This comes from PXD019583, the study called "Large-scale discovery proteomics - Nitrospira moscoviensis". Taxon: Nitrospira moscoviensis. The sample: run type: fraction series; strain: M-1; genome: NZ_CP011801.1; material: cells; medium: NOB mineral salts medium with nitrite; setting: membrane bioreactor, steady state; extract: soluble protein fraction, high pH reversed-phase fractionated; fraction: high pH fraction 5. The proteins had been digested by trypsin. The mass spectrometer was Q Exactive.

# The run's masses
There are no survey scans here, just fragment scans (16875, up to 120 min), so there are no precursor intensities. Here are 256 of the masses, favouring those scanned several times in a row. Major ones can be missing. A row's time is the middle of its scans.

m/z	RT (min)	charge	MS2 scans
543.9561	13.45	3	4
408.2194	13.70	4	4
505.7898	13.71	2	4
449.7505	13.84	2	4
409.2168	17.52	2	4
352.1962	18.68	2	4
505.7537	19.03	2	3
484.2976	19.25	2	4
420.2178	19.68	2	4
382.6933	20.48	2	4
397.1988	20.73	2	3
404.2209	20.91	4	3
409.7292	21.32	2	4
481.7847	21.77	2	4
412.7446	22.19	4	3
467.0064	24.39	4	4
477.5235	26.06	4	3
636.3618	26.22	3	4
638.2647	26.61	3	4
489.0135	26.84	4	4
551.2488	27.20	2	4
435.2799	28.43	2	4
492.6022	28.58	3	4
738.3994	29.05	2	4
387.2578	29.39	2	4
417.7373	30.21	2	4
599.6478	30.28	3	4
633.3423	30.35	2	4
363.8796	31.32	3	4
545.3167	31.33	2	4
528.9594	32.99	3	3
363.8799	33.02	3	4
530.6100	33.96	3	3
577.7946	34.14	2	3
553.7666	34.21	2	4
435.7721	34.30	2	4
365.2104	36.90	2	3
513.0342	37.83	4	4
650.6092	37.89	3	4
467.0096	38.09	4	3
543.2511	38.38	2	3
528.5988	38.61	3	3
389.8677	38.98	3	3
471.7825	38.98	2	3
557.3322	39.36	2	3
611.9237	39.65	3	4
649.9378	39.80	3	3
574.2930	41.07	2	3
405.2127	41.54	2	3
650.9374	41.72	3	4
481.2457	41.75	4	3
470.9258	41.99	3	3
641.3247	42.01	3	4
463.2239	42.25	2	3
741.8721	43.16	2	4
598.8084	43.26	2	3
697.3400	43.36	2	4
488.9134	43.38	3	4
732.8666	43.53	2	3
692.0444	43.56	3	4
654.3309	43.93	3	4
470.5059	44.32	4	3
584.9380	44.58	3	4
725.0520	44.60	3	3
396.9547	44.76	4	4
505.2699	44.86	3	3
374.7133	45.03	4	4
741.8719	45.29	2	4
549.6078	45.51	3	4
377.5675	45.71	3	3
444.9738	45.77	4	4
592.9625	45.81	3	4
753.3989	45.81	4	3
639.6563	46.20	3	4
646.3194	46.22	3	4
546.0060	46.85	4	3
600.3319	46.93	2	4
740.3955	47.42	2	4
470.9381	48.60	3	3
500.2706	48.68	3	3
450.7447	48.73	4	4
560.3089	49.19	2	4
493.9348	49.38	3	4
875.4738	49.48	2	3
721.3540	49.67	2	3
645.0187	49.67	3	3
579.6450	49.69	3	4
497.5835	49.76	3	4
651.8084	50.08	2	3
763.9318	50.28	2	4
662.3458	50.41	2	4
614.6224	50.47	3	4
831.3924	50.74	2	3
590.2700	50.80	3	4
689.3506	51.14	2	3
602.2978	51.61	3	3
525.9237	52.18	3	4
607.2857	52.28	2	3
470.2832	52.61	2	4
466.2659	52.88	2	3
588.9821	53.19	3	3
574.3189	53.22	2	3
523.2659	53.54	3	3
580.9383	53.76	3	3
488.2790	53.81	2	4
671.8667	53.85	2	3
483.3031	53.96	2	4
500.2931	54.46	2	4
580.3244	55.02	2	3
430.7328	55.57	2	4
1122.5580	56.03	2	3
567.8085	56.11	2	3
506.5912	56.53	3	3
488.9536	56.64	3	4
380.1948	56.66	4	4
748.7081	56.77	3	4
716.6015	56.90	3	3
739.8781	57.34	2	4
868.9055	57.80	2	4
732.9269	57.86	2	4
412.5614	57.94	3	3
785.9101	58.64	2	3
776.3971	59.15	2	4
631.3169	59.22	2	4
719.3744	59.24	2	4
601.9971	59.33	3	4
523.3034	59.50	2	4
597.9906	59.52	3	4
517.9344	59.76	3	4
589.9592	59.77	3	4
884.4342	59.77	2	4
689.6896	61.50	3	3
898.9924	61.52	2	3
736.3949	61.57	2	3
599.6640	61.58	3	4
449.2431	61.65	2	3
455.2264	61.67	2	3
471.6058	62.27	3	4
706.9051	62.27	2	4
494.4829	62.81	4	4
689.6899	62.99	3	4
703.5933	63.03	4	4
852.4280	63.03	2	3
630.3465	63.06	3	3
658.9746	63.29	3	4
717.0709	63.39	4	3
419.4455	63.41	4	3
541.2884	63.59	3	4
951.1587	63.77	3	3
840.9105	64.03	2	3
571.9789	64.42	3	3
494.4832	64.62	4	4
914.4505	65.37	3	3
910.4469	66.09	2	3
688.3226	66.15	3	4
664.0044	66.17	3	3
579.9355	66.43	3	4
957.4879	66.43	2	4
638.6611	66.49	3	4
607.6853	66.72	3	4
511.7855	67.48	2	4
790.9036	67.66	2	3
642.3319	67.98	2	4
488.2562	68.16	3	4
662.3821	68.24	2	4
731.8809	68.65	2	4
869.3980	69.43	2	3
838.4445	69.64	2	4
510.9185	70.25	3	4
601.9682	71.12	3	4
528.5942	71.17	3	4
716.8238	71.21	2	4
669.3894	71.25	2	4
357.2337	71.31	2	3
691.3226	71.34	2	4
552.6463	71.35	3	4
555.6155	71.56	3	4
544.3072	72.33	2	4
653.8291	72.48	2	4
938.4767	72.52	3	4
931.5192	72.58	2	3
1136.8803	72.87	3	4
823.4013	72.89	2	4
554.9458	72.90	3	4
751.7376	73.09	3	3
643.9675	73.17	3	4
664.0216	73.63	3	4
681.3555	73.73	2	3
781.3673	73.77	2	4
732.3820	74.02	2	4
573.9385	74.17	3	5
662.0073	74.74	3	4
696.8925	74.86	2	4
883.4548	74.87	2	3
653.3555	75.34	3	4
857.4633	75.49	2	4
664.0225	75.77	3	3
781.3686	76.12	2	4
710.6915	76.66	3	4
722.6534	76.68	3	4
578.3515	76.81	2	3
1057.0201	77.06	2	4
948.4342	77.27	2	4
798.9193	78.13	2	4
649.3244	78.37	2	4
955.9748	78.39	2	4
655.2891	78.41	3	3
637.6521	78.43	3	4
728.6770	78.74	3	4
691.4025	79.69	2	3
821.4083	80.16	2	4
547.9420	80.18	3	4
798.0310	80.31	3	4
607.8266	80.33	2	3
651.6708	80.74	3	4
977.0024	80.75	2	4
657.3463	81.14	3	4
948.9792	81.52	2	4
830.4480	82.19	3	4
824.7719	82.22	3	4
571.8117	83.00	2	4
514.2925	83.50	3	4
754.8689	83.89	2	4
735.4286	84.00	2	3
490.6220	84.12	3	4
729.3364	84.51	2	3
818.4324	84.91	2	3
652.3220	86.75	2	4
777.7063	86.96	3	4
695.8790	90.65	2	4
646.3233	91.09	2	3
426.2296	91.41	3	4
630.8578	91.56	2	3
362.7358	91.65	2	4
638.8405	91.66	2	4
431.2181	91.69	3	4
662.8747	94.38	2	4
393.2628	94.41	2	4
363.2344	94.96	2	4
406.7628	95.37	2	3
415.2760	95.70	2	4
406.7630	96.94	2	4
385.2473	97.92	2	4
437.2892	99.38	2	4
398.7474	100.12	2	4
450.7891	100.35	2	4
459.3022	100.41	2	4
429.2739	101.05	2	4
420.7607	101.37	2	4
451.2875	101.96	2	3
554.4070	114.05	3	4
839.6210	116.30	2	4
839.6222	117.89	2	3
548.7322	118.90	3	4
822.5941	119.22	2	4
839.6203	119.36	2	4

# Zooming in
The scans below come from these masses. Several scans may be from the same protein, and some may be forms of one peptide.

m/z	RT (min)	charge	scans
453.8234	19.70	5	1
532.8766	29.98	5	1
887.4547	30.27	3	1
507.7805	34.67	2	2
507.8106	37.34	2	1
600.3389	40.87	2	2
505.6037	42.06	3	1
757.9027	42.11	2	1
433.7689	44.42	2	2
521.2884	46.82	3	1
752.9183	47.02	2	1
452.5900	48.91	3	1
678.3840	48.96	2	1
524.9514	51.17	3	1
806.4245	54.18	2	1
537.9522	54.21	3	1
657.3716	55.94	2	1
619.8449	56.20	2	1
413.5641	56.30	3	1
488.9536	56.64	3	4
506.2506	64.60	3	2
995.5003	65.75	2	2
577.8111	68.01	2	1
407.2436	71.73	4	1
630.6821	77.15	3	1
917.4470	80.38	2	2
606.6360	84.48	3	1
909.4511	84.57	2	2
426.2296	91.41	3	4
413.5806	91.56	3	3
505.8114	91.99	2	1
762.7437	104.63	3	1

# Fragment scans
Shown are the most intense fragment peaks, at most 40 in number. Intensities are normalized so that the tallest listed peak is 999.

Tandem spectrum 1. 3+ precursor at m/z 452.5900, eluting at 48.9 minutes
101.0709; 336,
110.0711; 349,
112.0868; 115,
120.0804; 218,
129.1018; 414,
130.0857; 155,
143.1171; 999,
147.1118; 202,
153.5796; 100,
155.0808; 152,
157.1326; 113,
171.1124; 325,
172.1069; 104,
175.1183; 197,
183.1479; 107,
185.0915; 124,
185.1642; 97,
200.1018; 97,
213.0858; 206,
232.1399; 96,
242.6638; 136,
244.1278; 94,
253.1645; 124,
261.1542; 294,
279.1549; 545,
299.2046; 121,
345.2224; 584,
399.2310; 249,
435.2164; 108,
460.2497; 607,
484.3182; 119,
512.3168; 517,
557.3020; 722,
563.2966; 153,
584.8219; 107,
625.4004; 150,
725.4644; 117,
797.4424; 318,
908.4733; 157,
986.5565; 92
Top candidate: AVQALIDRLDNK
How sure: fairly confident
From: D-arabinose 5-phosphate isomerase (kdsD, A0A0K2GFH1)
Peak annotations: Imm-Q at 101.0709 | Imm-R-NH3 at 112.0868 | y1-H2O+ at 129.1018 | y1-NH3+ at 130.0857 | a2+ at 143.1171 | y1+ at 147.1118 | b2+ at 171.1124 | y2-NH3+ at 244.1278 | y2+ at 261.1542 | y10-NH3++ at 584.8219 | y8+ at 986.5565

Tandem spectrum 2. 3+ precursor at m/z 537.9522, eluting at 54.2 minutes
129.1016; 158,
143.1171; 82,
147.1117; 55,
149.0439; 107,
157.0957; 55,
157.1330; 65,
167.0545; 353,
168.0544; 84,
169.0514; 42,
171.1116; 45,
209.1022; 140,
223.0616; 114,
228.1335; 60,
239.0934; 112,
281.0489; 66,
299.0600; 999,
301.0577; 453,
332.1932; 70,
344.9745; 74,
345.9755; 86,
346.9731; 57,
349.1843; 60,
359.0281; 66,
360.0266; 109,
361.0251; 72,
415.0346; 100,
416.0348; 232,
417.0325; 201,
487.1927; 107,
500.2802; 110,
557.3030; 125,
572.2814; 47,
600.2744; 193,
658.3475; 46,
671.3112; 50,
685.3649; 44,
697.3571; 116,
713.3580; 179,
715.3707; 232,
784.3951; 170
Top candidate: AHYDLLAIGTGPAGQK
How sure: confident
From: Soluble pyridine nucleotide transhydrogenase (sthA, A0A0K2G993)
Peak annotations: y1-H2O+ at 129.1016 | y1+ at 147.1117 | b2+ at 209.1022 | y3+ at 332.1932 | y8-H2O++ at 349.1843 | b4+ at 487.1927 | y5+ at 500.2802 | y6+ at 557.3030 | a5+ at 572.2814 | b5+ at 600.2744 | y7+ at 658.3475 | a6+ at 685.3649 | y8-H2O+ at 697.3571 | b6+ at 713.3580 | y8+ at 715.3707 | b7+ at 784.3951

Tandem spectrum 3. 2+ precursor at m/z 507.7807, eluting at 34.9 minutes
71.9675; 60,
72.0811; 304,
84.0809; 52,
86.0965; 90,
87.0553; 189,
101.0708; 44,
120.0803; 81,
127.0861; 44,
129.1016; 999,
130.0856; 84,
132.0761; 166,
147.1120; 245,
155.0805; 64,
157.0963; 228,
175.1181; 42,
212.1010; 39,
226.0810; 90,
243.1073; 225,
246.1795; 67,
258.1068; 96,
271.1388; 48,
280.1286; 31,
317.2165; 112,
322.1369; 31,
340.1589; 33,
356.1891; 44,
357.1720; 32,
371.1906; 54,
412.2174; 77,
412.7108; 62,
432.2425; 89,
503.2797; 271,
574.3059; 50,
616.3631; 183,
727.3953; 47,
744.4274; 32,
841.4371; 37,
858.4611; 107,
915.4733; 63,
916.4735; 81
Top candidate: GVNQLADAVK
How sure: confident
From: Chaperonin GroEL (groEL, A0A0K2G9S5)
Peak annotations: Imm-V at 72.0811 | Imm-K-NH3 at 84.0809 | Imm-L/I at 86.0965 | Imm-N at 87.0553 | Imm-Q at 101.0708 | a2+ at 129.1016 | y1-NH3+ at 130.0856 | y1+ at 147.1120 | b2+ at 157.0963 | int. NQ at 243.1073 | y2+ at 246.1795 | int. ADA at 258.1068 | b3+ at 271.1388 | y3+ at 317.2165 | int. NQL at 356.1891 | int. ADAV at 357.1720 | int. LADA at 371.1906 | y4+ at 432.2425 | y5+ at 503.2797 | y6+ at 616.3631 | y7-NH3+ at 727.3953 | y7+ at 744.4274 | y8-NH3+ at 841.4371 | y8+ at 858.4611

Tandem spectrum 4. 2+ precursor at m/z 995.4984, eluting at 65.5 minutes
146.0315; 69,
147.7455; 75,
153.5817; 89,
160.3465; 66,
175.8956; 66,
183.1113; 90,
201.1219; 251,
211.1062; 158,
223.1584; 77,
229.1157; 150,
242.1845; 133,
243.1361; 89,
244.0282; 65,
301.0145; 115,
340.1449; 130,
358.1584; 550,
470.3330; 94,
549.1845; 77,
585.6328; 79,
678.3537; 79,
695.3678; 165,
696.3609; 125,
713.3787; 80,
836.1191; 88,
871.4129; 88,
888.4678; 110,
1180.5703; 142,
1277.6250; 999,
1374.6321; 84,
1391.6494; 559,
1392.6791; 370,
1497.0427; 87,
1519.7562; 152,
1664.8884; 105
Top candidate: EVELKNPYENMGAQLVR
How sure: fairly confident
From: Chaperonin GroEL (groEL, A0A0K2G9S5)
Peak annotations: a2+ at 201.1219 | b2-H2O+ at 211.1062 | b2+ at 229.1157 | int. LK at 242.1845 | b3-H2O+ at 340.1449 | b3+ at 358.1584 | b6-H2O+ at 695.3678 | b6+ at 713.3787 | y8+ at 888.4678 | y10+ at 1180.5703 | y11+ at 1277.6250 | y12-NH3+ at 1374.6321 | y12+ at 1391.6494 | y13+ at 1519.7562

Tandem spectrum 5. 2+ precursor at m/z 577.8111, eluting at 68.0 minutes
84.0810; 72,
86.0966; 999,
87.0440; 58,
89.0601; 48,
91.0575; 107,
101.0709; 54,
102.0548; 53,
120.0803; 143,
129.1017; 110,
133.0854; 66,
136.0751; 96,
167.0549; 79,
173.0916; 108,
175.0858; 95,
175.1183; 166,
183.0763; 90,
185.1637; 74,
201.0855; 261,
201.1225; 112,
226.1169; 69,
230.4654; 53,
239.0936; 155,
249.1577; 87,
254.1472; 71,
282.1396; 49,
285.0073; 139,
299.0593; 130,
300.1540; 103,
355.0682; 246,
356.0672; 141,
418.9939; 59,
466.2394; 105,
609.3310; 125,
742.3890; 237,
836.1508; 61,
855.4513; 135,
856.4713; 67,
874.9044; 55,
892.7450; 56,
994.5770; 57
Top candidate: EAVLYLSGFR
How sure: confident
From: Soluble pyridine nucleotide transhydrogenase (sthA, A0A0K2G993)
Peak annotations: Imm-L/I at 86.0966 | a1+ at 102.0548 | Imm-F at 120.0803 | Imm-Y at 136.0751 | a2+ at 173.0916 | y1+ at 175.1183 | b2-H2O+ at 183.0763 | b2+ at 201.0855 | int. LS at 201.1225 | b3+ at 300.1540 | y4+ at 466.2394 | y6+ at 742.3890

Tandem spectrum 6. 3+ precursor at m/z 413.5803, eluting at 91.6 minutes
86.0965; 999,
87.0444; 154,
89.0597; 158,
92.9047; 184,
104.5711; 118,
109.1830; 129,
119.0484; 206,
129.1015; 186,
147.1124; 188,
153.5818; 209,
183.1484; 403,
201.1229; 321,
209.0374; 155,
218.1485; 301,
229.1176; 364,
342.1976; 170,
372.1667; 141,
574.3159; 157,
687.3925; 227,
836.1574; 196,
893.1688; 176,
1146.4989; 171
Top candidate: DLLPILEQVAK
How sure: confident
From: Chaperonin GroEL (groEL, A0A0K2G9S5)
Peak annotations: Imm-L/I at 86.0965 | y1-H2O+ at 129.1015 | y1+ at 147.1124 | a2+ at 201.1229 | y2+ at 218.1485 | b2+ at 229.1176 | b3+ at 342.1976 | y5+ at 574.3159 | y6+ at 687.3925

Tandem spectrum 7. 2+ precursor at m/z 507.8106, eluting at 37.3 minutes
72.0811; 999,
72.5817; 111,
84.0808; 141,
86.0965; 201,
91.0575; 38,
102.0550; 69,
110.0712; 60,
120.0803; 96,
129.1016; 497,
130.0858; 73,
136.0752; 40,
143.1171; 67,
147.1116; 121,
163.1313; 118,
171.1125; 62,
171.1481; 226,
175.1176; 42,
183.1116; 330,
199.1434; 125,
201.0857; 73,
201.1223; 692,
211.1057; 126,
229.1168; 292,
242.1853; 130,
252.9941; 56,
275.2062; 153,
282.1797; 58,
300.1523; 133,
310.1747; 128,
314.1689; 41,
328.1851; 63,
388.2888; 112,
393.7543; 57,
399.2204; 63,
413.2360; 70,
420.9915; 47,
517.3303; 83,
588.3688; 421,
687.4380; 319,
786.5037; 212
Top candidate: EVVVAELKK
How sure: confident
From: Chaperonin GroEL (groEL, A0A0K2G9S5)
Peak annotations: Imm-V at 72.0811 | Imm-K-NH3 at 84.0808 | Imm-L/I at 86.0965 | a1+ at 102.0550 | y1-H2O+ at 129.1016 | y1-NH3+ at 130.0858 | int. VA-CO at 143.1171 | y1+ at 147.1116 | int. VA at 171.1125 | int. VV-CO at 171.1481 | int. VV at 199.1434 | int. AE at 201.0857 | a2+ at 201.1223 | b2-H2O+ at 211.1057 | b2+ at 229.1168 | int. LK at 242.1853 | y2+ at 275.2062 | int. VAE at 300.1523 | b3-H2O+ at 310.1747 | int. AEL at 314.1689 | b3+ at 328.1851 | y3+ at 388.2888 | y7++ at 393.7543 | int. VVAE at 399.2204 | int. VAEL at 413.2360 | y4+ at 517.3303 | y5+ at 588.3688 | y6+ at 687.4380 | y7+ at 786.5037

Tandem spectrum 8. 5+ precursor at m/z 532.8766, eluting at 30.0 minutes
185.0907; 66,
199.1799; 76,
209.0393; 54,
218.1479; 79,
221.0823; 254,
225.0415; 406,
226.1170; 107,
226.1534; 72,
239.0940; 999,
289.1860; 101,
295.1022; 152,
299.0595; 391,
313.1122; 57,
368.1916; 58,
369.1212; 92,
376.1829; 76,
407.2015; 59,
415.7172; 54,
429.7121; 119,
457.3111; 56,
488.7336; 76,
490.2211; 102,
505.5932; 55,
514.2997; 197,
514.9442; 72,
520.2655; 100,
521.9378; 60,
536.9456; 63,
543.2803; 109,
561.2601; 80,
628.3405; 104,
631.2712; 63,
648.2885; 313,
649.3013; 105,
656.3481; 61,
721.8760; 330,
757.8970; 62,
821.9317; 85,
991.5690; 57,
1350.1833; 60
Top candidate: KLSKPC(+57.02)QNKTEISQVGTISANNDK
How sure: fairly confident
From: Chaperonin GroEL (groEL, A0A0K2G9S5)
Peak annotations: y3+ at 376.1829 | b4+ at 457.3111 | y4+ at 490.2211 | y5+ at 561.2601 | y6-NH3+ at 631.2712 | y6+ at 648.2885 | b13++ at 757.8970 | b14++ at 821.9317

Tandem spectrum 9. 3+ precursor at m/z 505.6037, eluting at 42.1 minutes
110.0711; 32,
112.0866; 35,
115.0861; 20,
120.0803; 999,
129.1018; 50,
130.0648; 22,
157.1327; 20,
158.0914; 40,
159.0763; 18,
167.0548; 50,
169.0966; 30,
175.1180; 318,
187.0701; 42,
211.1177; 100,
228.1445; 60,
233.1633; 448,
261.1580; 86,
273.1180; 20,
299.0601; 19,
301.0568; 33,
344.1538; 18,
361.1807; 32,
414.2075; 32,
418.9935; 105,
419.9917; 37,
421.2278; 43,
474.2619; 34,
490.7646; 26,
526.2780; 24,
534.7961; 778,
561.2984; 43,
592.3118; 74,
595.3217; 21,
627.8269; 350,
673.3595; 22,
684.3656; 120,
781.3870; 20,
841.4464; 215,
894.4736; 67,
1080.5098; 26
Top candidate: FLADARPAAQIADR
How sure: confident
From: Lipoprotein (NITMOv2_3025, A0A0K2GEQ2)
Peak annotations: Imm-R-NH3 at 112.0866 | Imm-F at 120.0803 | y1-NH3+ at 158.0914 | int. AD-CO at 159.0763 | int. PA at 169.0966 | y1+ at 175.1180 | int. AD at 187.0701 | int. AR at 228.1445 | a2+ at 233.1633 | b2+ at 261.1580 | y2-NH3+ at 273.1180 | y3-NH3+ at 344.1538 | y3+ at 361.1807 | int. ADAR at 414.2075 | y8++ at 421.2278 | y4+ at 474.2619 | y9-NH3++ at 490.7646 | y10-NH3++ at 526.2780 | y10++ at 534.7961 | y11++ at 592.3118 | y12++ at 627.8269 | y6+ at 673.3595 | y13++ at 684.3656 | y8+ at 841.4464

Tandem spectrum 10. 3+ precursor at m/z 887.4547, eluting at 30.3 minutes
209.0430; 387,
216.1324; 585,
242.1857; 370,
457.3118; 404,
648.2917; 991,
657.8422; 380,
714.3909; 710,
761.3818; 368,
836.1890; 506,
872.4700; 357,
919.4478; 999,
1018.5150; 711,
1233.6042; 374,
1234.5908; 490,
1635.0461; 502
Top candidate: KLSKPC(+57.02)QNKTEISQVGTISANNDK
How sure: fairly confident
From: Chaperonin GroEL (groEL, A0A0K2G9S5)
Peak annotations: int. SK at 216.1324 | b2+ at 242.1857 | b4+ at 457.3118 | y6+ at 648.2917 | b11++ at 657.8422 | b6+ at 714.3909 | y7+ at 761.3818 | y9+ at 919.4478 | y10+ at 1018.5150 | y12+ at 1233.6042

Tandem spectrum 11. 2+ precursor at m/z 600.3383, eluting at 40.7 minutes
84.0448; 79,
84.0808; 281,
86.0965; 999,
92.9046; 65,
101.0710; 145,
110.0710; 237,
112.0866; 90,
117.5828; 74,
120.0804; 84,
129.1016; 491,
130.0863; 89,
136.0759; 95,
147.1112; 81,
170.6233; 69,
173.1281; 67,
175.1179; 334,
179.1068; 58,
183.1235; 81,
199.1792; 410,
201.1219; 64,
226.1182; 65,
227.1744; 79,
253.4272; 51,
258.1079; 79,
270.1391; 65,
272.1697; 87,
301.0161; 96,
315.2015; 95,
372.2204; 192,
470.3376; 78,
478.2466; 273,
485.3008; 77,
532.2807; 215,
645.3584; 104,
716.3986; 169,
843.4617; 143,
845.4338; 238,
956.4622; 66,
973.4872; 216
Top candidate: IIQEALTNAAR
How sure: confident
From: histidine kinase (NITMOv2_3900, A0A0K2GI41)
Peak annotations: Imm-E-H2O at 84.0448 | Imm-L/I at 86.0965 | Imm-Q at 101.0710 | Imm-R-NH3 at 112.0866 | y1+ at 175.1179 | a2+ at 199.1792 | b2+ at 227.1744 | int. QE at 258.1079 | y9-H2O++ at 478.2466 | y5+ at 532.2807 | y6+ at 645.3584 | y7+ at 716.3986 | y8+ at 845.4338 | y9-NH3+ at 956.4622 | y9+ at 973.4872

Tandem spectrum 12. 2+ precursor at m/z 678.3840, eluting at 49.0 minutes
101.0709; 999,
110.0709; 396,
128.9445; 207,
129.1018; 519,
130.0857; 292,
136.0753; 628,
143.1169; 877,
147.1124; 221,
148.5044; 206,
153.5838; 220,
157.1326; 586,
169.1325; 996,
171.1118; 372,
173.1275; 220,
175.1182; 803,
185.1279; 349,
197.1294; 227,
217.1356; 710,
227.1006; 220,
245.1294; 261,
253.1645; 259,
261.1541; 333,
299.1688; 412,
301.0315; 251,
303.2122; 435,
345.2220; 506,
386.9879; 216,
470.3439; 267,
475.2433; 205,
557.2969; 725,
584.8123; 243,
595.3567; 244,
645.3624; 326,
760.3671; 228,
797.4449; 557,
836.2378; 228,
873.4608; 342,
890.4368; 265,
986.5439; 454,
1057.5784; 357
The same neutral mass as scan 1, at another charge and at about the same time. The peaks in common include scan 1's b2+, y1+ and y2+.
Top candidate: AVQALIDRLDNK
How sure: confident
From: D-arabinose 5-phosphate isomerase (kdsD, A0A0K2GFH1)
Peak annotations: Imm-Q at 101.0709 | y1-H2O+ at 129.1018 | y1-NH3+ at 130.0857 | a2+ at 143.1169 | y1+ at 147.1124 | b2+ at 171.1118 | y2+ at 261.1541 | b3+ at 299.1688 | y10-NH3++ at 584.8123 | y5+ at 645.3624

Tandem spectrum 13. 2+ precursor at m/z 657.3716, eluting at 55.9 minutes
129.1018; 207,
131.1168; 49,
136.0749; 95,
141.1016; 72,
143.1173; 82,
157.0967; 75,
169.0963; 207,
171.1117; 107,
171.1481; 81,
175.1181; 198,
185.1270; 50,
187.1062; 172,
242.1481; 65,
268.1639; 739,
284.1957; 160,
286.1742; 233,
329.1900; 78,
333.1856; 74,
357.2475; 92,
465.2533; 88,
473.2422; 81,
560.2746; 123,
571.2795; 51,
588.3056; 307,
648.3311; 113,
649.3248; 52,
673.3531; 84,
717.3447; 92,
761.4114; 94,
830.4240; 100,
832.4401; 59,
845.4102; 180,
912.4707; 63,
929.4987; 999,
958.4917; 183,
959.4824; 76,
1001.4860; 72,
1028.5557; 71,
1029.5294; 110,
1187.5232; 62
Top candidate: VSVVPALSVEASR
How sure: confident
From: Lipoprotein (NITMOv2_3025, A0A0K2GEQ2)
Peak annotations: b2-H2O+ at 169.0963 | y1+ at 175.1181 | int. AL at 185.1270 | b2+ at 187.1062 | b3-H2O+ at 268.1639 | b3+ at 286.1742 | y3+ at 333.1856 | y9++ at 465.2533 | y6+ at 648.3311 | y7+ at 761.4114 | y8+ at 832.4401 | y9-NH3+ at 912.4707 | y9+ at 929.4987 | y10+ at 1028.5557
Probably co-isolated: GLLAGALEPATSGR/2 at m/z 656.86, with b2+ at 171.1117 | b3+ at 284.1957 | y6+ at 588.3056 | y7+ at 717.3447 | y10+ at 958.4917 | y11+ at 1029.5294

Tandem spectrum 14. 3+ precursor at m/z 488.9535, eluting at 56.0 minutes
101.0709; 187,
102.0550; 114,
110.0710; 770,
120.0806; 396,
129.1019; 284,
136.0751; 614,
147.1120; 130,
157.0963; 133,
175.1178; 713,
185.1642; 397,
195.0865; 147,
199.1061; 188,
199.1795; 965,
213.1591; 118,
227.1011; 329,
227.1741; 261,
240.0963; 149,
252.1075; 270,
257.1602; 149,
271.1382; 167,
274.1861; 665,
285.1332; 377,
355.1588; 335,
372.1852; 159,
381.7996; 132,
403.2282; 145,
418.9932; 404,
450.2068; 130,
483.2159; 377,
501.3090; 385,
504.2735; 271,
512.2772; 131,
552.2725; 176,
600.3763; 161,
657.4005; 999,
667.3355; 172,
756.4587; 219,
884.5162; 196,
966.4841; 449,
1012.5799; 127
Top candidate: LIPEQQVGVNIVR
How sure: confident
From: Chaperonin GroEL (groEL, A0A0K2G9S5)
Peak annotations: Imm-Q at 101.0709 | Imm-E at 102.0550 | y1+ at 175.1178 | a2+ at 199.1795 | b2+ at 227.1741 | y2-NH3+ at 257.1602 | int. GVN at 271.1382 | y2+ at 274.1861 | int. PEQ at 355.1588 | int. PEQQ at 483.2159 | y4+ at 501.3090 | y5+ at 600.3763 | y6+ at 657.4005 | y7+ at 756.4587 | y8+ at 884.5162 | y9+ at 1012.5799
Probably co-isolated: IVFHGLEYTEVR/3 at m/z 488.26, with b2+ at 213.1591 | y3+ at 403.2282 | y4+ at 504.2735 | y5+ at 667.3355 | y8+ at 966.4841

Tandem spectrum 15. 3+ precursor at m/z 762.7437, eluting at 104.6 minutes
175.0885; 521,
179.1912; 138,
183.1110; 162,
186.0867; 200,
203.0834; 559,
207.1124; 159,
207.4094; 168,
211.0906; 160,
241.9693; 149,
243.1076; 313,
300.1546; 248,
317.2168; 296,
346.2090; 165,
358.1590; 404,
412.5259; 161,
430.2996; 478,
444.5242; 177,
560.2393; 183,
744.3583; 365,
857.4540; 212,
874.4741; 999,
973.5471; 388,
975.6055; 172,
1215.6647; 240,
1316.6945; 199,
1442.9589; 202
Top candidate: AMLEDIAILTGGQVISEDLGIK
How sure: fairly confident
From: Chaperonin GroEL (groEL, A0A0K2G9S5)
Peak annotations: a2+ at 175.0885 | int. GQ at 186.0867 | b2+ at 203.0834 | int. GGQ at 243.1076 | int. DIA at 300.1546 | y3+ at 317.2168 | int. LED at 358.1590 | y4+ at 430.2996 | b5+ at 560.2393 | b7+ at 744.3583 | b8+ at 857.4540 | y8+ at 874.4741 | y9+ at 973.5471 | y12+ at 1215.6647 | y13+ at 1316.6945

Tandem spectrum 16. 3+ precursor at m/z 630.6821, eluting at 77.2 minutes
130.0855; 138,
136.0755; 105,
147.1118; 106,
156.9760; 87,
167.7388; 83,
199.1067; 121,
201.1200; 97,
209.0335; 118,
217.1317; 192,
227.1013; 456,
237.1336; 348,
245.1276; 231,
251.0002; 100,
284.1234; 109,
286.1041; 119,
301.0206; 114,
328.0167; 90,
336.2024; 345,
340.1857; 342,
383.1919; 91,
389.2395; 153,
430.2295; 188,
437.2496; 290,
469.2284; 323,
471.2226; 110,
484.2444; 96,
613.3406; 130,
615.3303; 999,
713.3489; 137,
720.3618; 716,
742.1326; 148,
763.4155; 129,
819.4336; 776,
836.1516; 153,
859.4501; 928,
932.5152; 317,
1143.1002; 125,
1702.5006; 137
Top candidate: VHVTPGEVLVPFPELEK
How sure: confident
From: Putative Quinol-cytochrome c reductase, FeS subunit, modulated with PRC-barrel (Modular protein) (NITMOv2_0734, A0A0K2G8A8)
Peak annotations: y1-NH3+ at 130.0855 | y1+ at 147.1118 | int. TP at 199.1067 | int. PF-CO at 217.1317 | int. PE at 227.1013 | b2+ at 237.1336 | int. PF at 245.1276 | int. PGE at 284.1234 | b3+ at 336.2024 | int. PEL at 340.1857 | int. PGEV at 383.1919 | y3+ at 389.2395 | y7++ at 430.2295 | b4+ at 437.2496 | int. PELE at 469.2284 | int. PFPE at 471.2226 | y5+ at 615.3303 | int. PFPELE at 713.3489 | b7+ at 720.3618 | b8+ at 819.4336 | y7+ at 859.4501 | b9+ at 932.5152

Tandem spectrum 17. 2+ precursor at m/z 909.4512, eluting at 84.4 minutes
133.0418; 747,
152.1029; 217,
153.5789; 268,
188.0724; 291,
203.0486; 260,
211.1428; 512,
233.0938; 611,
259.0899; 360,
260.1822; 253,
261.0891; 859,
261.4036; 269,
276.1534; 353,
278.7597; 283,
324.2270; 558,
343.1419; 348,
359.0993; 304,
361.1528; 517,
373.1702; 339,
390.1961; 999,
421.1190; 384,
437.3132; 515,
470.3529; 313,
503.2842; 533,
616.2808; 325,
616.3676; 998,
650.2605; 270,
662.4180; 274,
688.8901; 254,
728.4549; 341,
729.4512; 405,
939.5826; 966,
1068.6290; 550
Top candidate: MEC(+57.02)SLEEPLILINEK
How sure: confident
From: Chaperonin GroEL (groEL, A0A0K2G9S5)
Peak annotations: Imm-C(cam) at 133.0418 | int. PL at 211.1428 | a2+ at 233.0938 | int. EE at 259.0899 | b2+ at 261.0891 | y2+ at 276.1534 | int. PLI at 324.2270 | int. C(+57.02)SL-H2O at 343.1419 | int. C(+57.02)SL at 361.1528 | y3-NH3+ at 373.1702 | y3+ at 390.1961 | b3+ at 421.1190 | int. PLIL at 437.3132 | y4+ at 503.2842 | y5+ at 616.3676 | y6+ at 729.4512 | y8+ at 939.5826 | y9+ at 1068.6290

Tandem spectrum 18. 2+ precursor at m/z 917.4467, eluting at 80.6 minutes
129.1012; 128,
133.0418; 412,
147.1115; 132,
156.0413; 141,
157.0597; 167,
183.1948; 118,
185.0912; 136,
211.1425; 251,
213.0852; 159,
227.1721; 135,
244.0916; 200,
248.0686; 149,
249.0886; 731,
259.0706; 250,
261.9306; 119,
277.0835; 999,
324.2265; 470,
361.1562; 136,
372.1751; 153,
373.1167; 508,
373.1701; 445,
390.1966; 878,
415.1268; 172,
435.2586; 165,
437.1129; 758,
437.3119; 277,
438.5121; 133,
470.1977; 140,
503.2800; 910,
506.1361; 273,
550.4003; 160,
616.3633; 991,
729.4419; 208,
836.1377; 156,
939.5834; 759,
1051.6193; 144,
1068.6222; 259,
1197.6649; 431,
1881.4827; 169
Compared with scan 17, the neutral mass is about 15.99 Da heavier. Shared peaks include that scan's y3+, y4+, y5+, y6+, y8+ and y9+. Moved by the same mass: scan 17's b2+ to 277.0835, b3+ to 437.1129.
Top candidate: M(+15.99)EC(+57.02)SLEEPLILINEK
How sure: confident
From: Chaperonin GroEL (groEL, A0A0K2G9S5)
Peak annotations: y1-H2O+ at 129.1012 | Imm-C(cam) at 133.0418 | y1+ at 147.1115 | int. PL at 211.1425 | b2-CH4SO+ at 213.0852 | int. LI at 227.1721 | int. NE at 244.0916 | int. C(+57.02)S at 248.0686 | a2+ at 249.0886 | b2-H2O+ at 259.0706 | b2+ at 277.0835 | int. PLI at 324.2265 | int. LEE at 372.1751 | b3-CH4SO+ at 373.1167 | y3-NH3+ at 373.1701 | y3+ at 390.1966 | b3+ at 437.1129 | int. PLIL at 437.3119 | y4+ at 503.2800 | b4-H2O+ at 506.1361 | y5+ at 616.3633 | y6+ at 729.4419 | y8+ at 939.5834 | y9+ at 1068.6222 | y10+ at 1197.6649

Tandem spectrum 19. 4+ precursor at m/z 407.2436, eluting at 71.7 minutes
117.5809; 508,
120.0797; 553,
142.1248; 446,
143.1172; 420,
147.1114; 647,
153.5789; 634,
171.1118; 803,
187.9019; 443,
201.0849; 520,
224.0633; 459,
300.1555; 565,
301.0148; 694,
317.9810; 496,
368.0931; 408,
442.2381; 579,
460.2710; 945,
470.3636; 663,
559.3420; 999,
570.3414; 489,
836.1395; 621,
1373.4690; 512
Top candidate: RGIDKAVEVVVAELK
How sure: fairly confident
From: Chaperonin GroEL (groEL, A0A0K2G9S5)
Peak annotations: y1+ at 147.1114 | int. AVE at 300.1555 | b4+ at 442.2381 | y4+ at 460.2710 | y5+ at 559.3420 | b5+ at 570.3414

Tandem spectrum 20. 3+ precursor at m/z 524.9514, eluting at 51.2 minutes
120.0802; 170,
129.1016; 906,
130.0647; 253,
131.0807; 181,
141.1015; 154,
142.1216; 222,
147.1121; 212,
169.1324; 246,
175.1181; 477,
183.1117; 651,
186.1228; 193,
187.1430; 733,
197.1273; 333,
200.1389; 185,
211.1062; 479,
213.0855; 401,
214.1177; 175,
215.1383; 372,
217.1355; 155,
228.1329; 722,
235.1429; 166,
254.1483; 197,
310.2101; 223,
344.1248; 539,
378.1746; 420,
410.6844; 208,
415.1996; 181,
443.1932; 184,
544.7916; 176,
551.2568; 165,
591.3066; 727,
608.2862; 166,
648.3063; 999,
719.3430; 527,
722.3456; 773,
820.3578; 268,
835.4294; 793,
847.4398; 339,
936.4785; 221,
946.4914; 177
Top candidate: GTLNVAAVKAPGFGDR
How sure: fairly confident
From: Chaperonin GroEL (groEL, A0A0K2G9S5)
Peak annotations: Imm-F at 120.0802 | a2+ at 131.0807 | y1+ at 175.1181 | b3-H2O+ at 254.1483 | y11++ at 544.7916 | y5+ at 551.2568 | y6+ at 648.3063 | y7+ at 719.3430 | y8+ at 847.4398

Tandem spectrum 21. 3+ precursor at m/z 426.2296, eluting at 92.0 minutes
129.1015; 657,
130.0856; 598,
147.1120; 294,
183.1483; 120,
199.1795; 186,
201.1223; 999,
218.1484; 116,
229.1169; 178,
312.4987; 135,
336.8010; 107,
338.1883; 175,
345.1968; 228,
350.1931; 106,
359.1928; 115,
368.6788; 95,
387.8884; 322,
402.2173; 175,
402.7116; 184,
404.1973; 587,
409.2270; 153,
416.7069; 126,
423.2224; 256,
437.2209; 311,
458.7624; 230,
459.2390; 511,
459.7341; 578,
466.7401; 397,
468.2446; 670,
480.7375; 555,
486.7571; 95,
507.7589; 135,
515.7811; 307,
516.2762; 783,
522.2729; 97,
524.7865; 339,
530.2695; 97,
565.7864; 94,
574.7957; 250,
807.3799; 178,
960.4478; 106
Top candidate: DLLPILEQVAK and a calcium ion in place of two protons (+37.947 Da), position not fixed by the fragments
How sure: tentative
From: Chaperonin GroEL (groEL, A0A0K2G9S5), if the peptide is right
Peak annotations: y1-H2O+ at 129.1015 | y1-NH3+ at 130.0856 | y1+ at 147.1120 | a2+ at 201.1223 | y2+ at 218.1484 | b2+ at 229.1169 | y8+++ at 312.4987 | y9+++ at 350.1931 | y10+++ at 387.8884 | y8-H2O++ at 459.2390 | y8-NH3++ at 459.7341 | y8++ at 468.2446 | y9-H2O++ at 515.7811 | y9-NH3++ at 516.2762 | y9++ at 524.7865

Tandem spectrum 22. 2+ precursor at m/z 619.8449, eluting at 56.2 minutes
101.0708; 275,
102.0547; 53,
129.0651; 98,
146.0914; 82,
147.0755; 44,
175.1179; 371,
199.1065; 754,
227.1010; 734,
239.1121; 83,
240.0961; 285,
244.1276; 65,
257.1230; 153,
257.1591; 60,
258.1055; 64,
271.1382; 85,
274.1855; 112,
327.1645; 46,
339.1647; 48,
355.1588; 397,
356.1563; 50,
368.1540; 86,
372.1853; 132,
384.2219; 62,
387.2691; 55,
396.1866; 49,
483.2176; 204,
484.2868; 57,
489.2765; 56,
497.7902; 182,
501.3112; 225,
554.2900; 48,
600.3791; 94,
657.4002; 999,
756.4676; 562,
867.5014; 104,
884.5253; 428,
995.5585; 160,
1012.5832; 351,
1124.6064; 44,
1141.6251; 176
Compared with scan 14, the neutral mass is about 226.16 Da lighter. Shared peaks include that scan's y1+, y2+, y4+, y5+, y6+, y7+, y8+ and y9+.
Top candidate: PEQQVGVNIVR
How sure: confident
From: Chaperonin GroEL (groEL, A0A0K2G9S5)
Peak annotations: Imm-Q at 101.0708 | Imm-E at 102.0547 | y1+ at 175.1179 | a2+ at 199.1065 | b2+ at 227.1010 | int. EQ-H2O at 240.0961 | int. QQ at 257.1230 | y2-NH3+ at 257.1591 | int. EQ at 258.1055 | int. GVN at 271.1382 | y2+ at 274.1855 | a3+ at 327.1645 | b3+ at 355.1588 | int. QVGV at 384.2219 | y3+ at 387.2691 | b4+ at 483.2176 | y4-NH3+ at 484.2868 | y4+ at 501.3112 | y5+ at 600.3791 | y6+ at 657.4002 | y7+ at 756.4676 | y8-NH3+ at 867.5014 | y8+ at 884.5253 | y9-NH3+ at 995.5585 | y9+ at 1012.5832 | y10-NH3+ at 1124.6064 | y10+ at 1141.6251

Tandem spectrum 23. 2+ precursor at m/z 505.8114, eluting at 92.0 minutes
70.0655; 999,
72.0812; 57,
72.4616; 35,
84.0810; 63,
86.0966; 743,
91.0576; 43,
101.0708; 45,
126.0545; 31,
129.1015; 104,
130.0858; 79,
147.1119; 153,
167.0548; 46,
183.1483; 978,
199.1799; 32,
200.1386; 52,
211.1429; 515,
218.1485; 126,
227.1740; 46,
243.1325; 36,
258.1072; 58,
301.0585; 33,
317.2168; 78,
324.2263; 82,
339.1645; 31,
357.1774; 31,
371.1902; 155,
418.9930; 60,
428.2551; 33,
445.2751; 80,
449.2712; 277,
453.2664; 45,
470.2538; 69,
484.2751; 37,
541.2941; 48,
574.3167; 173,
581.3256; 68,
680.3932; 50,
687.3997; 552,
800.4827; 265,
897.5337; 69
Against scan 6, this peptide measures about 228.11 Da lighter. The peaks in common include scan 6's y1+, y2+, y5+ and y6+.
Top candidate: LPILEQVAK
How sure: confident
From: Chaperonin GroEL (groEL, A0A0K2G9S5)
Peak annotations: Imm-P at 70.0655 | Imm-V at 72.0812 | Imm-K-NH3 at 84.0810 | Imm-L/I at 86.0966 | Imm-Q at 101.0708 | y1-H2O+ at 129.1015 | y1-NH3+ at 130.0858 | y1+ at 147.1119 | a2+ at 183.1483 | int. IL-CO at 199.1799 | y2-H2O+ at 200.1386 | b2+ at 211.1429 | y2+ at 218.1485 | int. IL at 227.1740 | int. LE at 243.1325 | int. EQ at 258.1072 | y3+ at 317.2168 | b3+ at 324.2263 | int. EQV-H2O at 339.1645 | int. EQV at 357.1774 | int. LEQ at 371.1902 | y4+ at 445.2751 | y8++ at 449.2712 | int. PILE at 453.2664 | int. ILEQ at 484.2751 | y5+ at 574.3167 | int. PILEQ at 581.3256 | int. PILEQV at 680.3932 | y6+ at 687.3997 | y7+ at 800.4827 | y8+ at 897.5337

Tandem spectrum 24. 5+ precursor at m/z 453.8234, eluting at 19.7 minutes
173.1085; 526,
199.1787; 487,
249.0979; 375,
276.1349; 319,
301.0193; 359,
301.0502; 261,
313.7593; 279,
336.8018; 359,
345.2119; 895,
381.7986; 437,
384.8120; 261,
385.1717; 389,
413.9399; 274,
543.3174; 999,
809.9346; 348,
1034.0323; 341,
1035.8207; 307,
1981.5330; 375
Top candidate: unknown

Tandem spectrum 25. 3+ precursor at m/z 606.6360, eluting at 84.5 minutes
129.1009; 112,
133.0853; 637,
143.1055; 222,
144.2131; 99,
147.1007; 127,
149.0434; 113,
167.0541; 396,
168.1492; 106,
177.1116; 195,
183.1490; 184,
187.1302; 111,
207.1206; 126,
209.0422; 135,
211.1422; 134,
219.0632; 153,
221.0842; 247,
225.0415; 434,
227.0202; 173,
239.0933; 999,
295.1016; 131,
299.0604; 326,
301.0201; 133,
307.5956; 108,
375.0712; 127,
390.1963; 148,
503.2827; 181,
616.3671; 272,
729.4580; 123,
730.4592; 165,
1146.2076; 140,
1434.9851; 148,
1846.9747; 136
Same neutral mass as scan 17, at another charge and at about the same time. Recurring here: that scan's y3+, y4+, y5+ and y6+.
Top candidate: MEC(+57.02)SLEEPLILINEK
How sure: fairly confident
From: Chaperonin GroEL (groEL, A0A0K2G9S5)
Peak annotations: y1-H2O+ at 129.1009 | y3+ at 390.1963 | y4+ at 503.2827 | y5+ at 616.3671 | y6+ at 729.4580

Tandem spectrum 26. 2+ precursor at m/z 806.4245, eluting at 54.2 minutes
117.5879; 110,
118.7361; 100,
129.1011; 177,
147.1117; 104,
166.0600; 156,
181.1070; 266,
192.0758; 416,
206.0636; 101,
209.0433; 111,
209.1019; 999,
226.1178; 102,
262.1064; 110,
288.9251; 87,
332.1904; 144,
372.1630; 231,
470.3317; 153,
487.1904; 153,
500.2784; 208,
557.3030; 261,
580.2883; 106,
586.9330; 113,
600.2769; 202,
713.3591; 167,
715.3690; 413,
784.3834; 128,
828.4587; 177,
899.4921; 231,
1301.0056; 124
Same neutral mass as scan 2, at another charge and at about the same time. Shared peaks include scan 2's b5+, b6+, b7+, y1+, y3+, y5+, y6+ and y8+.
Top candidate: AHYDLLAIGTGPAGQK
How sure: confident
From: Soluble pyridine nucleotide transhydrogenase (sthA, A0A0K2G993)
Peak annotations: y1-H2O+ at 129.1011 | y1+ at 147.1117 | a2+ at 181.1070 | b2+ at 209.1019 | int. GPA at 226.1178 | y3+ at 332.1904 | b3+ at 372.1630 | b4+ at 487.1904 | y5+ at 500.2784 | y6+ at 557.3030 | b5+ at 600.2769 | b6+ at 713.3591 | y8+ at 715.3690 | b7+ at 784.3834 | y9+ at 828.4587 | y10+ at 899.4921

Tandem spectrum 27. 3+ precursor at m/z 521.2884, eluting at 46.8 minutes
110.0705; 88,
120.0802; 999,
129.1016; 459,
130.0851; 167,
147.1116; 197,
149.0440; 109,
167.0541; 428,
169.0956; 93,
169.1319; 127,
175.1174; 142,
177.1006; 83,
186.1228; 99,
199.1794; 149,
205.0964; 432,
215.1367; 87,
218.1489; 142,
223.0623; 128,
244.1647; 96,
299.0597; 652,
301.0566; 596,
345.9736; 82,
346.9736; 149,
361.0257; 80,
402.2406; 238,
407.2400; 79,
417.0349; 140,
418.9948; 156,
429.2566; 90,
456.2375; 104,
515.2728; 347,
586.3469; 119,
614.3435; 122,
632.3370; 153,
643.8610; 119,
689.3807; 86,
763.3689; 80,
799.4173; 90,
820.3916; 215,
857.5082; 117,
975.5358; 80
Top candidate: FGAPTITK(+57.02)DGVTVAK
How sure: tentative
From: Chaperonin GroEL (groEL, A0A0K2G9S5), if the peptide is right
Peak annotations: Imm-F at 120.0802 | y1-H2O+ at 129.1016 | y1-NH3+ at 130.0851 | y1+ at 147.1116 | a2+ at 177.1006 | b2+ at 205.0964 | y2+ at 218.1489 | y12++ at 643.8610 | y7+ at 689.3807 | y9+ at 975.5358

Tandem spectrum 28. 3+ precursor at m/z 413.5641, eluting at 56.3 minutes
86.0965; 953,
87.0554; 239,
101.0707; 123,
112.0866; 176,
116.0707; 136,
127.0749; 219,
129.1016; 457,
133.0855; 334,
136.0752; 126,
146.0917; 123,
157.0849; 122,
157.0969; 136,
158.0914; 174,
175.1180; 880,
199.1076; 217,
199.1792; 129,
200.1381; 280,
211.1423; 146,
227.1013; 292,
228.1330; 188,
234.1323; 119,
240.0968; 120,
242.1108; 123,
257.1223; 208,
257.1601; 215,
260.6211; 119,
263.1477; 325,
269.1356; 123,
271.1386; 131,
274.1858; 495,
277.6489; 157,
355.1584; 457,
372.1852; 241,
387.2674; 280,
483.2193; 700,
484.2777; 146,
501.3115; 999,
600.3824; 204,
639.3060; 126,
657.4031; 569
Same neutral mass as scan 22, in a different charge state and at about the same time. Recurring here: scan 22's b3+, b4+, y1+, y2+, y3+, y4+, y5+ and y6+.
Top candidate: PEQQVGVNIVR
How sure: confident
From: Chaperonin GroEL (groEL, A0A0K2G9S5)
Peak annotations: Imm-L/I at 86.0965 | Imm-N at 87.0554 | Imm-Q at 101.0707 | Imm-R-NH3 at 112.0866 | int. VG-CO at 129.1016 | int. VG at 157.0969 | y1-NH3+ at 158.0914 | y1+ at 175.1180 | a2+ at 199.1076 | int. QV-CO at 200.1381 | b2+ at 227.1013 | int. QV at 228.1330 | int. QQ at 257.1223 | y2-NH3+ at 257.1601 | int. GVN at 271.1386 | y2+ at 274.1858 | b3+ at 355.1584 | y3+ at 387.2674 | b4+ at 483.2193 | y4+ at 501.3115 | y5+ at 600.3824 | b6+ at 639.3060 | y6+ at 657.4031

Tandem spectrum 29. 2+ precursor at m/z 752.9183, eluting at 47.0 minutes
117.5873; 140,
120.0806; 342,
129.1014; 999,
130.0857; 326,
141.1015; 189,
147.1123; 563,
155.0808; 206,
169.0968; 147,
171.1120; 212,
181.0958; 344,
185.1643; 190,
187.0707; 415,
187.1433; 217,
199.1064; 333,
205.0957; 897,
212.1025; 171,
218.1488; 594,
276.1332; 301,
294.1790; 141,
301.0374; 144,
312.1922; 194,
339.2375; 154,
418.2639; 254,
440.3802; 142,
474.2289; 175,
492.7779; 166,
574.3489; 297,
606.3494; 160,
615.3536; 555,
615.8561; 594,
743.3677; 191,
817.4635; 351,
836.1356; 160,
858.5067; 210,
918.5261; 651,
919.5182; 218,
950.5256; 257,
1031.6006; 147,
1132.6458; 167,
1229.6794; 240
Top candidate: FGAPTITKDGVTVAK
How sure: confident
From: Chaperonin GroEL (groEL, A0A0K2G9S5)
Peak annotations: Imm-F at 120.0806 | y1-H2O+ at 129.1014 | y1-NH3+ at 130.0857 | int. AP-CO at 141.1015 | y1+ at 147.1123 | int. AP at 169.0968 | int. VA at 171.1120 | int. PT-H2O at 181.0958 | int. PT at 199.1064 | b2+ at 205.0957 | y2+ at 218.1488 | b3+ at 276.1332 | int. PTI-H2O at 294.1790 | int. PTI at 312.1922 | y4+ at 418.2639 | b5+ at 474.2289 | y6+ at 574.3489 | y12-H2O++ at 606.3494 | y12++ at 615.3536 | y12++ M+1 at 615.8561 | y8+ at 817.4635 | y9+ at 918.5261 | y10+ at 1031.6006 | y11+ at 1132.6458 | y12+ at 1229.6794

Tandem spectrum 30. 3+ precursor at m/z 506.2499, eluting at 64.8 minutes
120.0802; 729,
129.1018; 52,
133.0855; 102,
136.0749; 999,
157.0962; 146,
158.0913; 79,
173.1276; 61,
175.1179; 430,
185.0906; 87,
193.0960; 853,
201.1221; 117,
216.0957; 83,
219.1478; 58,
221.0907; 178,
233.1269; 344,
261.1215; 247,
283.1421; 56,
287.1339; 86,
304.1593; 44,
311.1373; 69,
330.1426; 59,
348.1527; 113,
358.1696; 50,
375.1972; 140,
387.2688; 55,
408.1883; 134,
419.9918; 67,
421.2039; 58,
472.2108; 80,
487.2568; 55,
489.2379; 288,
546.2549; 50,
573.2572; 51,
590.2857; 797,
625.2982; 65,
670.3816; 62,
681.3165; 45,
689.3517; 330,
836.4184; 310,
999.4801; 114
Top candidate: GYISPYFVTNAER
How sure: confident
From: Chaperonin GroEL (groEL, A0A0K2G9S5)
Peak annotations: Imm-F at 120.0802 | Imm-Y at 136.0749 | int. SP-CO at 157.0962 | y1-NH3+ at 158.0913 | int. IS-CO at 173.1276 | y1+ at 175.1179 | int. SP at 185.0906 | a2+ at 193.0960 | int. IS at 201.1221 | int. TN at 216.0957 | b2+ at 221.0907 | int. PY-CO at 233.1269 | int. PY at 261.1215 | int. YF-CO at 283.1421 | y2-NH3+ at 287.1339 | y2+ at 304.1593 | int. YF at 311.1373 | int. SPY-H2O at 330.1426 | int. SPY at 348.1527 | y3-NH3+ at 358.1696 | y3+ at 375.1972 | int. PYF at 408.1883 | b4+ at 421.2039 | y4-NH3+ at 472.2108 | y4+ at 489.2379 | y5-NH3+ at 573.2572 | y5+ at 590.2857 | b6+ at 681.3165 | y6+ at 689.3517 | y7+ at 836.4184 | y8+ at 999.4801

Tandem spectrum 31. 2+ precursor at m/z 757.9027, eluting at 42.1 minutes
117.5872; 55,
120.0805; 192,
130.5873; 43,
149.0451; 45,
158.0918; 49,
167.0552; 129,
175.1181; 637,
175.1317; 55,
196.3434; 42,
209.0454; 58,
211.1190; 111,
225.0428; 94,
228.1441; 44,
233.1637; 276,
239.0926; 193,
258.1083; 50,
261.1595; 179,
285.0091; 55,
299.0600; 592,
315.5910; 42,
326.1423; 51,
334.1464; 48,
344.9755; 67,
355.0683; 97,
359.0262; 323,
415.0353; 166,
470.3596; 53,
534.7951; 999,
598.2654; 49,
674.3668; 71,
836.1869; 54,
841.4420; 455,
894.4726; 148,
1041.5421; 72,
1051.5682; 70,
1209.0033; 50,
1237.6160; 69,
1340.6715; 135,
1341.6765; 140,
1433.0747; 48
Same neutral mass as scan 9, at another charge and at about the same time. Shared peaks include that scan's b2+, y1+, y8+ and y10++.
Top candidate: FLADARPAAQIADR
How sure: fairly confident
From: Lipoprotein (NITMOv2_3025, A0A0K2GEQ2)
Peak annotations: Imm-F at 120.0805 | y1-NH3+ at 158.0918 | y1+ at 175.1181 | int. AR at 228.1441 | a2+ at 233.1637 | int. ADA at 258.1083 | b2+ at 261.1595 | y10++ at 534.7951 | b6+ at 674.3668 | y8+ at 841.4420 | b10+ at 1041.5421 | y10-NH3+ at 1051.5682 | y12-NH3+ at 1237.6160 | b13+ at 1340.6715 | b13+ M+1 at 1341.6765

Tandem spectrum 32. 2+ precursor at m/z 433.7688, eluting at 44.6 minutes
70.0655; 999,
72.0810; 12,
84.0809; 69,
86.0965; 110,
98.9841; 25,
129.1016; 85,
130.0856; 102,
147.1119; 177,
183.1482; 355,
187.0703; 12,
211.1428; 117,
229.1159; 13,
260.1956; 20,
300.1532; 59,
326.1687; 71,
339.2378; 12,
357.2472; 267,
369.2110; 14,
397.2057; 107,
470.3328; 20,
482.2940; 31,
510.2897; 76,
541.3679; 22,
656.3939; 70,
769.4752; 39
Top candidate: PLDALPIK
How sure: confident
From: Putative Quinol-cytochrome c reductase, FeS subunit, modulated with PRC-barrel (Modular protein) (NITMOv2_0734, A0A0K2G8A8)
Peak annotations: Imm-P at 70.0655 | Imm-K-NH3 at 84.0809 | Imm-L/I at 86.0965 | y1-H2O+ at 129.1016 | y1-NH3+ at 130.0856 | y1+ at 147.1119 | a2+ at 183.1482 | int. DA at 187.0703 | b2+ at 211.1428 | int. LD at 229.1159 | y2+ at 260.1956 | int. LDA at 300.1532 | b3+ at 326.1687 | y3-H2O+ at 339.2378 | y3+ at 357.2472 | a4+ at 369.2110 | b4+ at 397.2057 | y4+ at 470.3328 | a5+ at 482.2940 | b5+ at 510.2897 | y5+ at 541.3679 | y6+ at 656.3939 | y7+ at 769.4752

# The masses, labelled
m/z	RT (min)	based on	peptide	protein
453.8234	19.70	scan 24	not assigned	-
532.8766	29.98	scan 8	KLSKPC(+57.02)QNKTEISQVGTISANNDK	groEL
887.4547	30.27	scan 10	KLSKPC(+57.02)QNKTEISQVGTISANNDK	groEL
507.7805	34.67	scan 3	GVNQLADAVK	groEL
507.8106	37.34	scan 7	EVVVAELKK	groEL
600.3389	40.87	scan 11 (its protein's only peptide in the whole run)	IIQEALTNAAR	histidine kinase (A0A0K2GI41) (rests on one peptide)
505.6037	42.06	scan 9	FLADARPAAQIADR	Lipoprotein (A0A0K2GEQ2)
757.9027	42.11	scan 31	FLADARPAAQIADR	Lipoprotein (A0A0K2GEQ2)
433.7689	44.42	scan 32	PLDALPIK	Putative Quinol-cytochrome c reductase, FeS subunit, modulated with PRC-barrel (Modular protein) (A0A0K2G8A8)
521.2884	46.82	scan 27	FGAPTITK(+57.02)DGVTVAK (only a guess)	groEL, if the peptide is right
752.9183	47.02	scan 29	FGAPTITKDGVTVAK	groEL
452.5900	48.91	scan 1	AVQALIDRLDNK	kdsD
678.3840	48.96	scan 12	AVQALIDRLDNK	kdsD
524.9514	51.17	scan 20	GTLNVAAVKAPGFGDR	groEL
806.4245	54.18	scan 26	AHYDLLAIGTGPAGQK	sthA
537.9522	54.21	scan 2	AHYDLLAIGTGPAGQK	sthA
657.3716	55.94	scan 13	VSVVPALSVEASR	Lipoprotein (A0A0K2GEQ2)
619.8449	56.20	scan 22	PEQQVGVNIVR	groEL
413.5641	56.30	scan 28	PEQQVGVNIVR	groEL
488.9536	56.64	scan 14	LIPEQQVGVNIVR	groEL
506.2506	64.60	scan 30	GYISPYFVTNAER	groEL
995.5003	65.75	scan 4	EVELKNPYENMGAQLVR	groEL
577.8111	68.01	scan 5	EAVLYLSGFR	sthA
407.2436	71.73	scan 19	RGIDKAVEVVVAELK	groEL
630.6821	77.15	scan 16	VHVTPGEVLVPFPELEK	Putative Quinol-cytochrome c reductase, FeS subunit, modulated with PRC-barrel (Modular protein) (A0A0K2G8A8)
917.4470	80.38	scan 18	M(+15.99)EC(+57.02)SLEEPLILINEK	groEL
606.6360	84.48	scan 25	MEC(+57.02)SLEEPLILINEK	groEL
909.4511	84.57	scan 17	MEC(+57.02)SLEEPLILINEK	groEL
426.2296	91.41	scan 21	DLLPILEQVAK with a calcium ion in place of two protons (+37.947 Da); the site is not settled (only a guess)	groEL, if the peptide is right
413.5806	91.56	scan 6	DLLPILEQVAK	groEL
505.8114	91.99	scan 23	LPILEQVAK	groEL
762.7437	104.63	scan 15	AMLEDIAILTGGQVISEDLGIK	groEL

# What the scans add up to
- Scans 2, 5 and 26: 2 peptides of Soluble pyridine nucleotide transhydrogenase (sthA, A0A0K2G993). These scans cover residues 2-17 and 55-64 of its 467 residues.
- Scans 3, 4, 6, 7, 8, 10, 14, 15, 17, 18, 19, 20, 22, 23, 25, 28, 29 and 30: 14 peptides of Chaperonin GroEL (groEL, A0A0K2G9S5). These scans cover residues 18-27, 43-74, 117-155, 197-224, 231-241, 268-283, 286-307 and 430-442 of its 545 residues. Scans 21 and 27 may belong here too.
- Scans 9, 13 and 31: 2 peptides of Lipoprotein (NITMOv2_3025, A0A0K2GEQ2). These scans cover residues 35-47 and 220-233 of its 317 residues.
- Scans 16 and 32: 2 peptides of Putative Quinol-cytochrome c reductase, FeS subunit, modulated with PRC-barrel (Modular protein) (NITMOv2_0734, A0A0K2G8A8). These scans cover residues 96-112 and 280-287 of its 312 residues.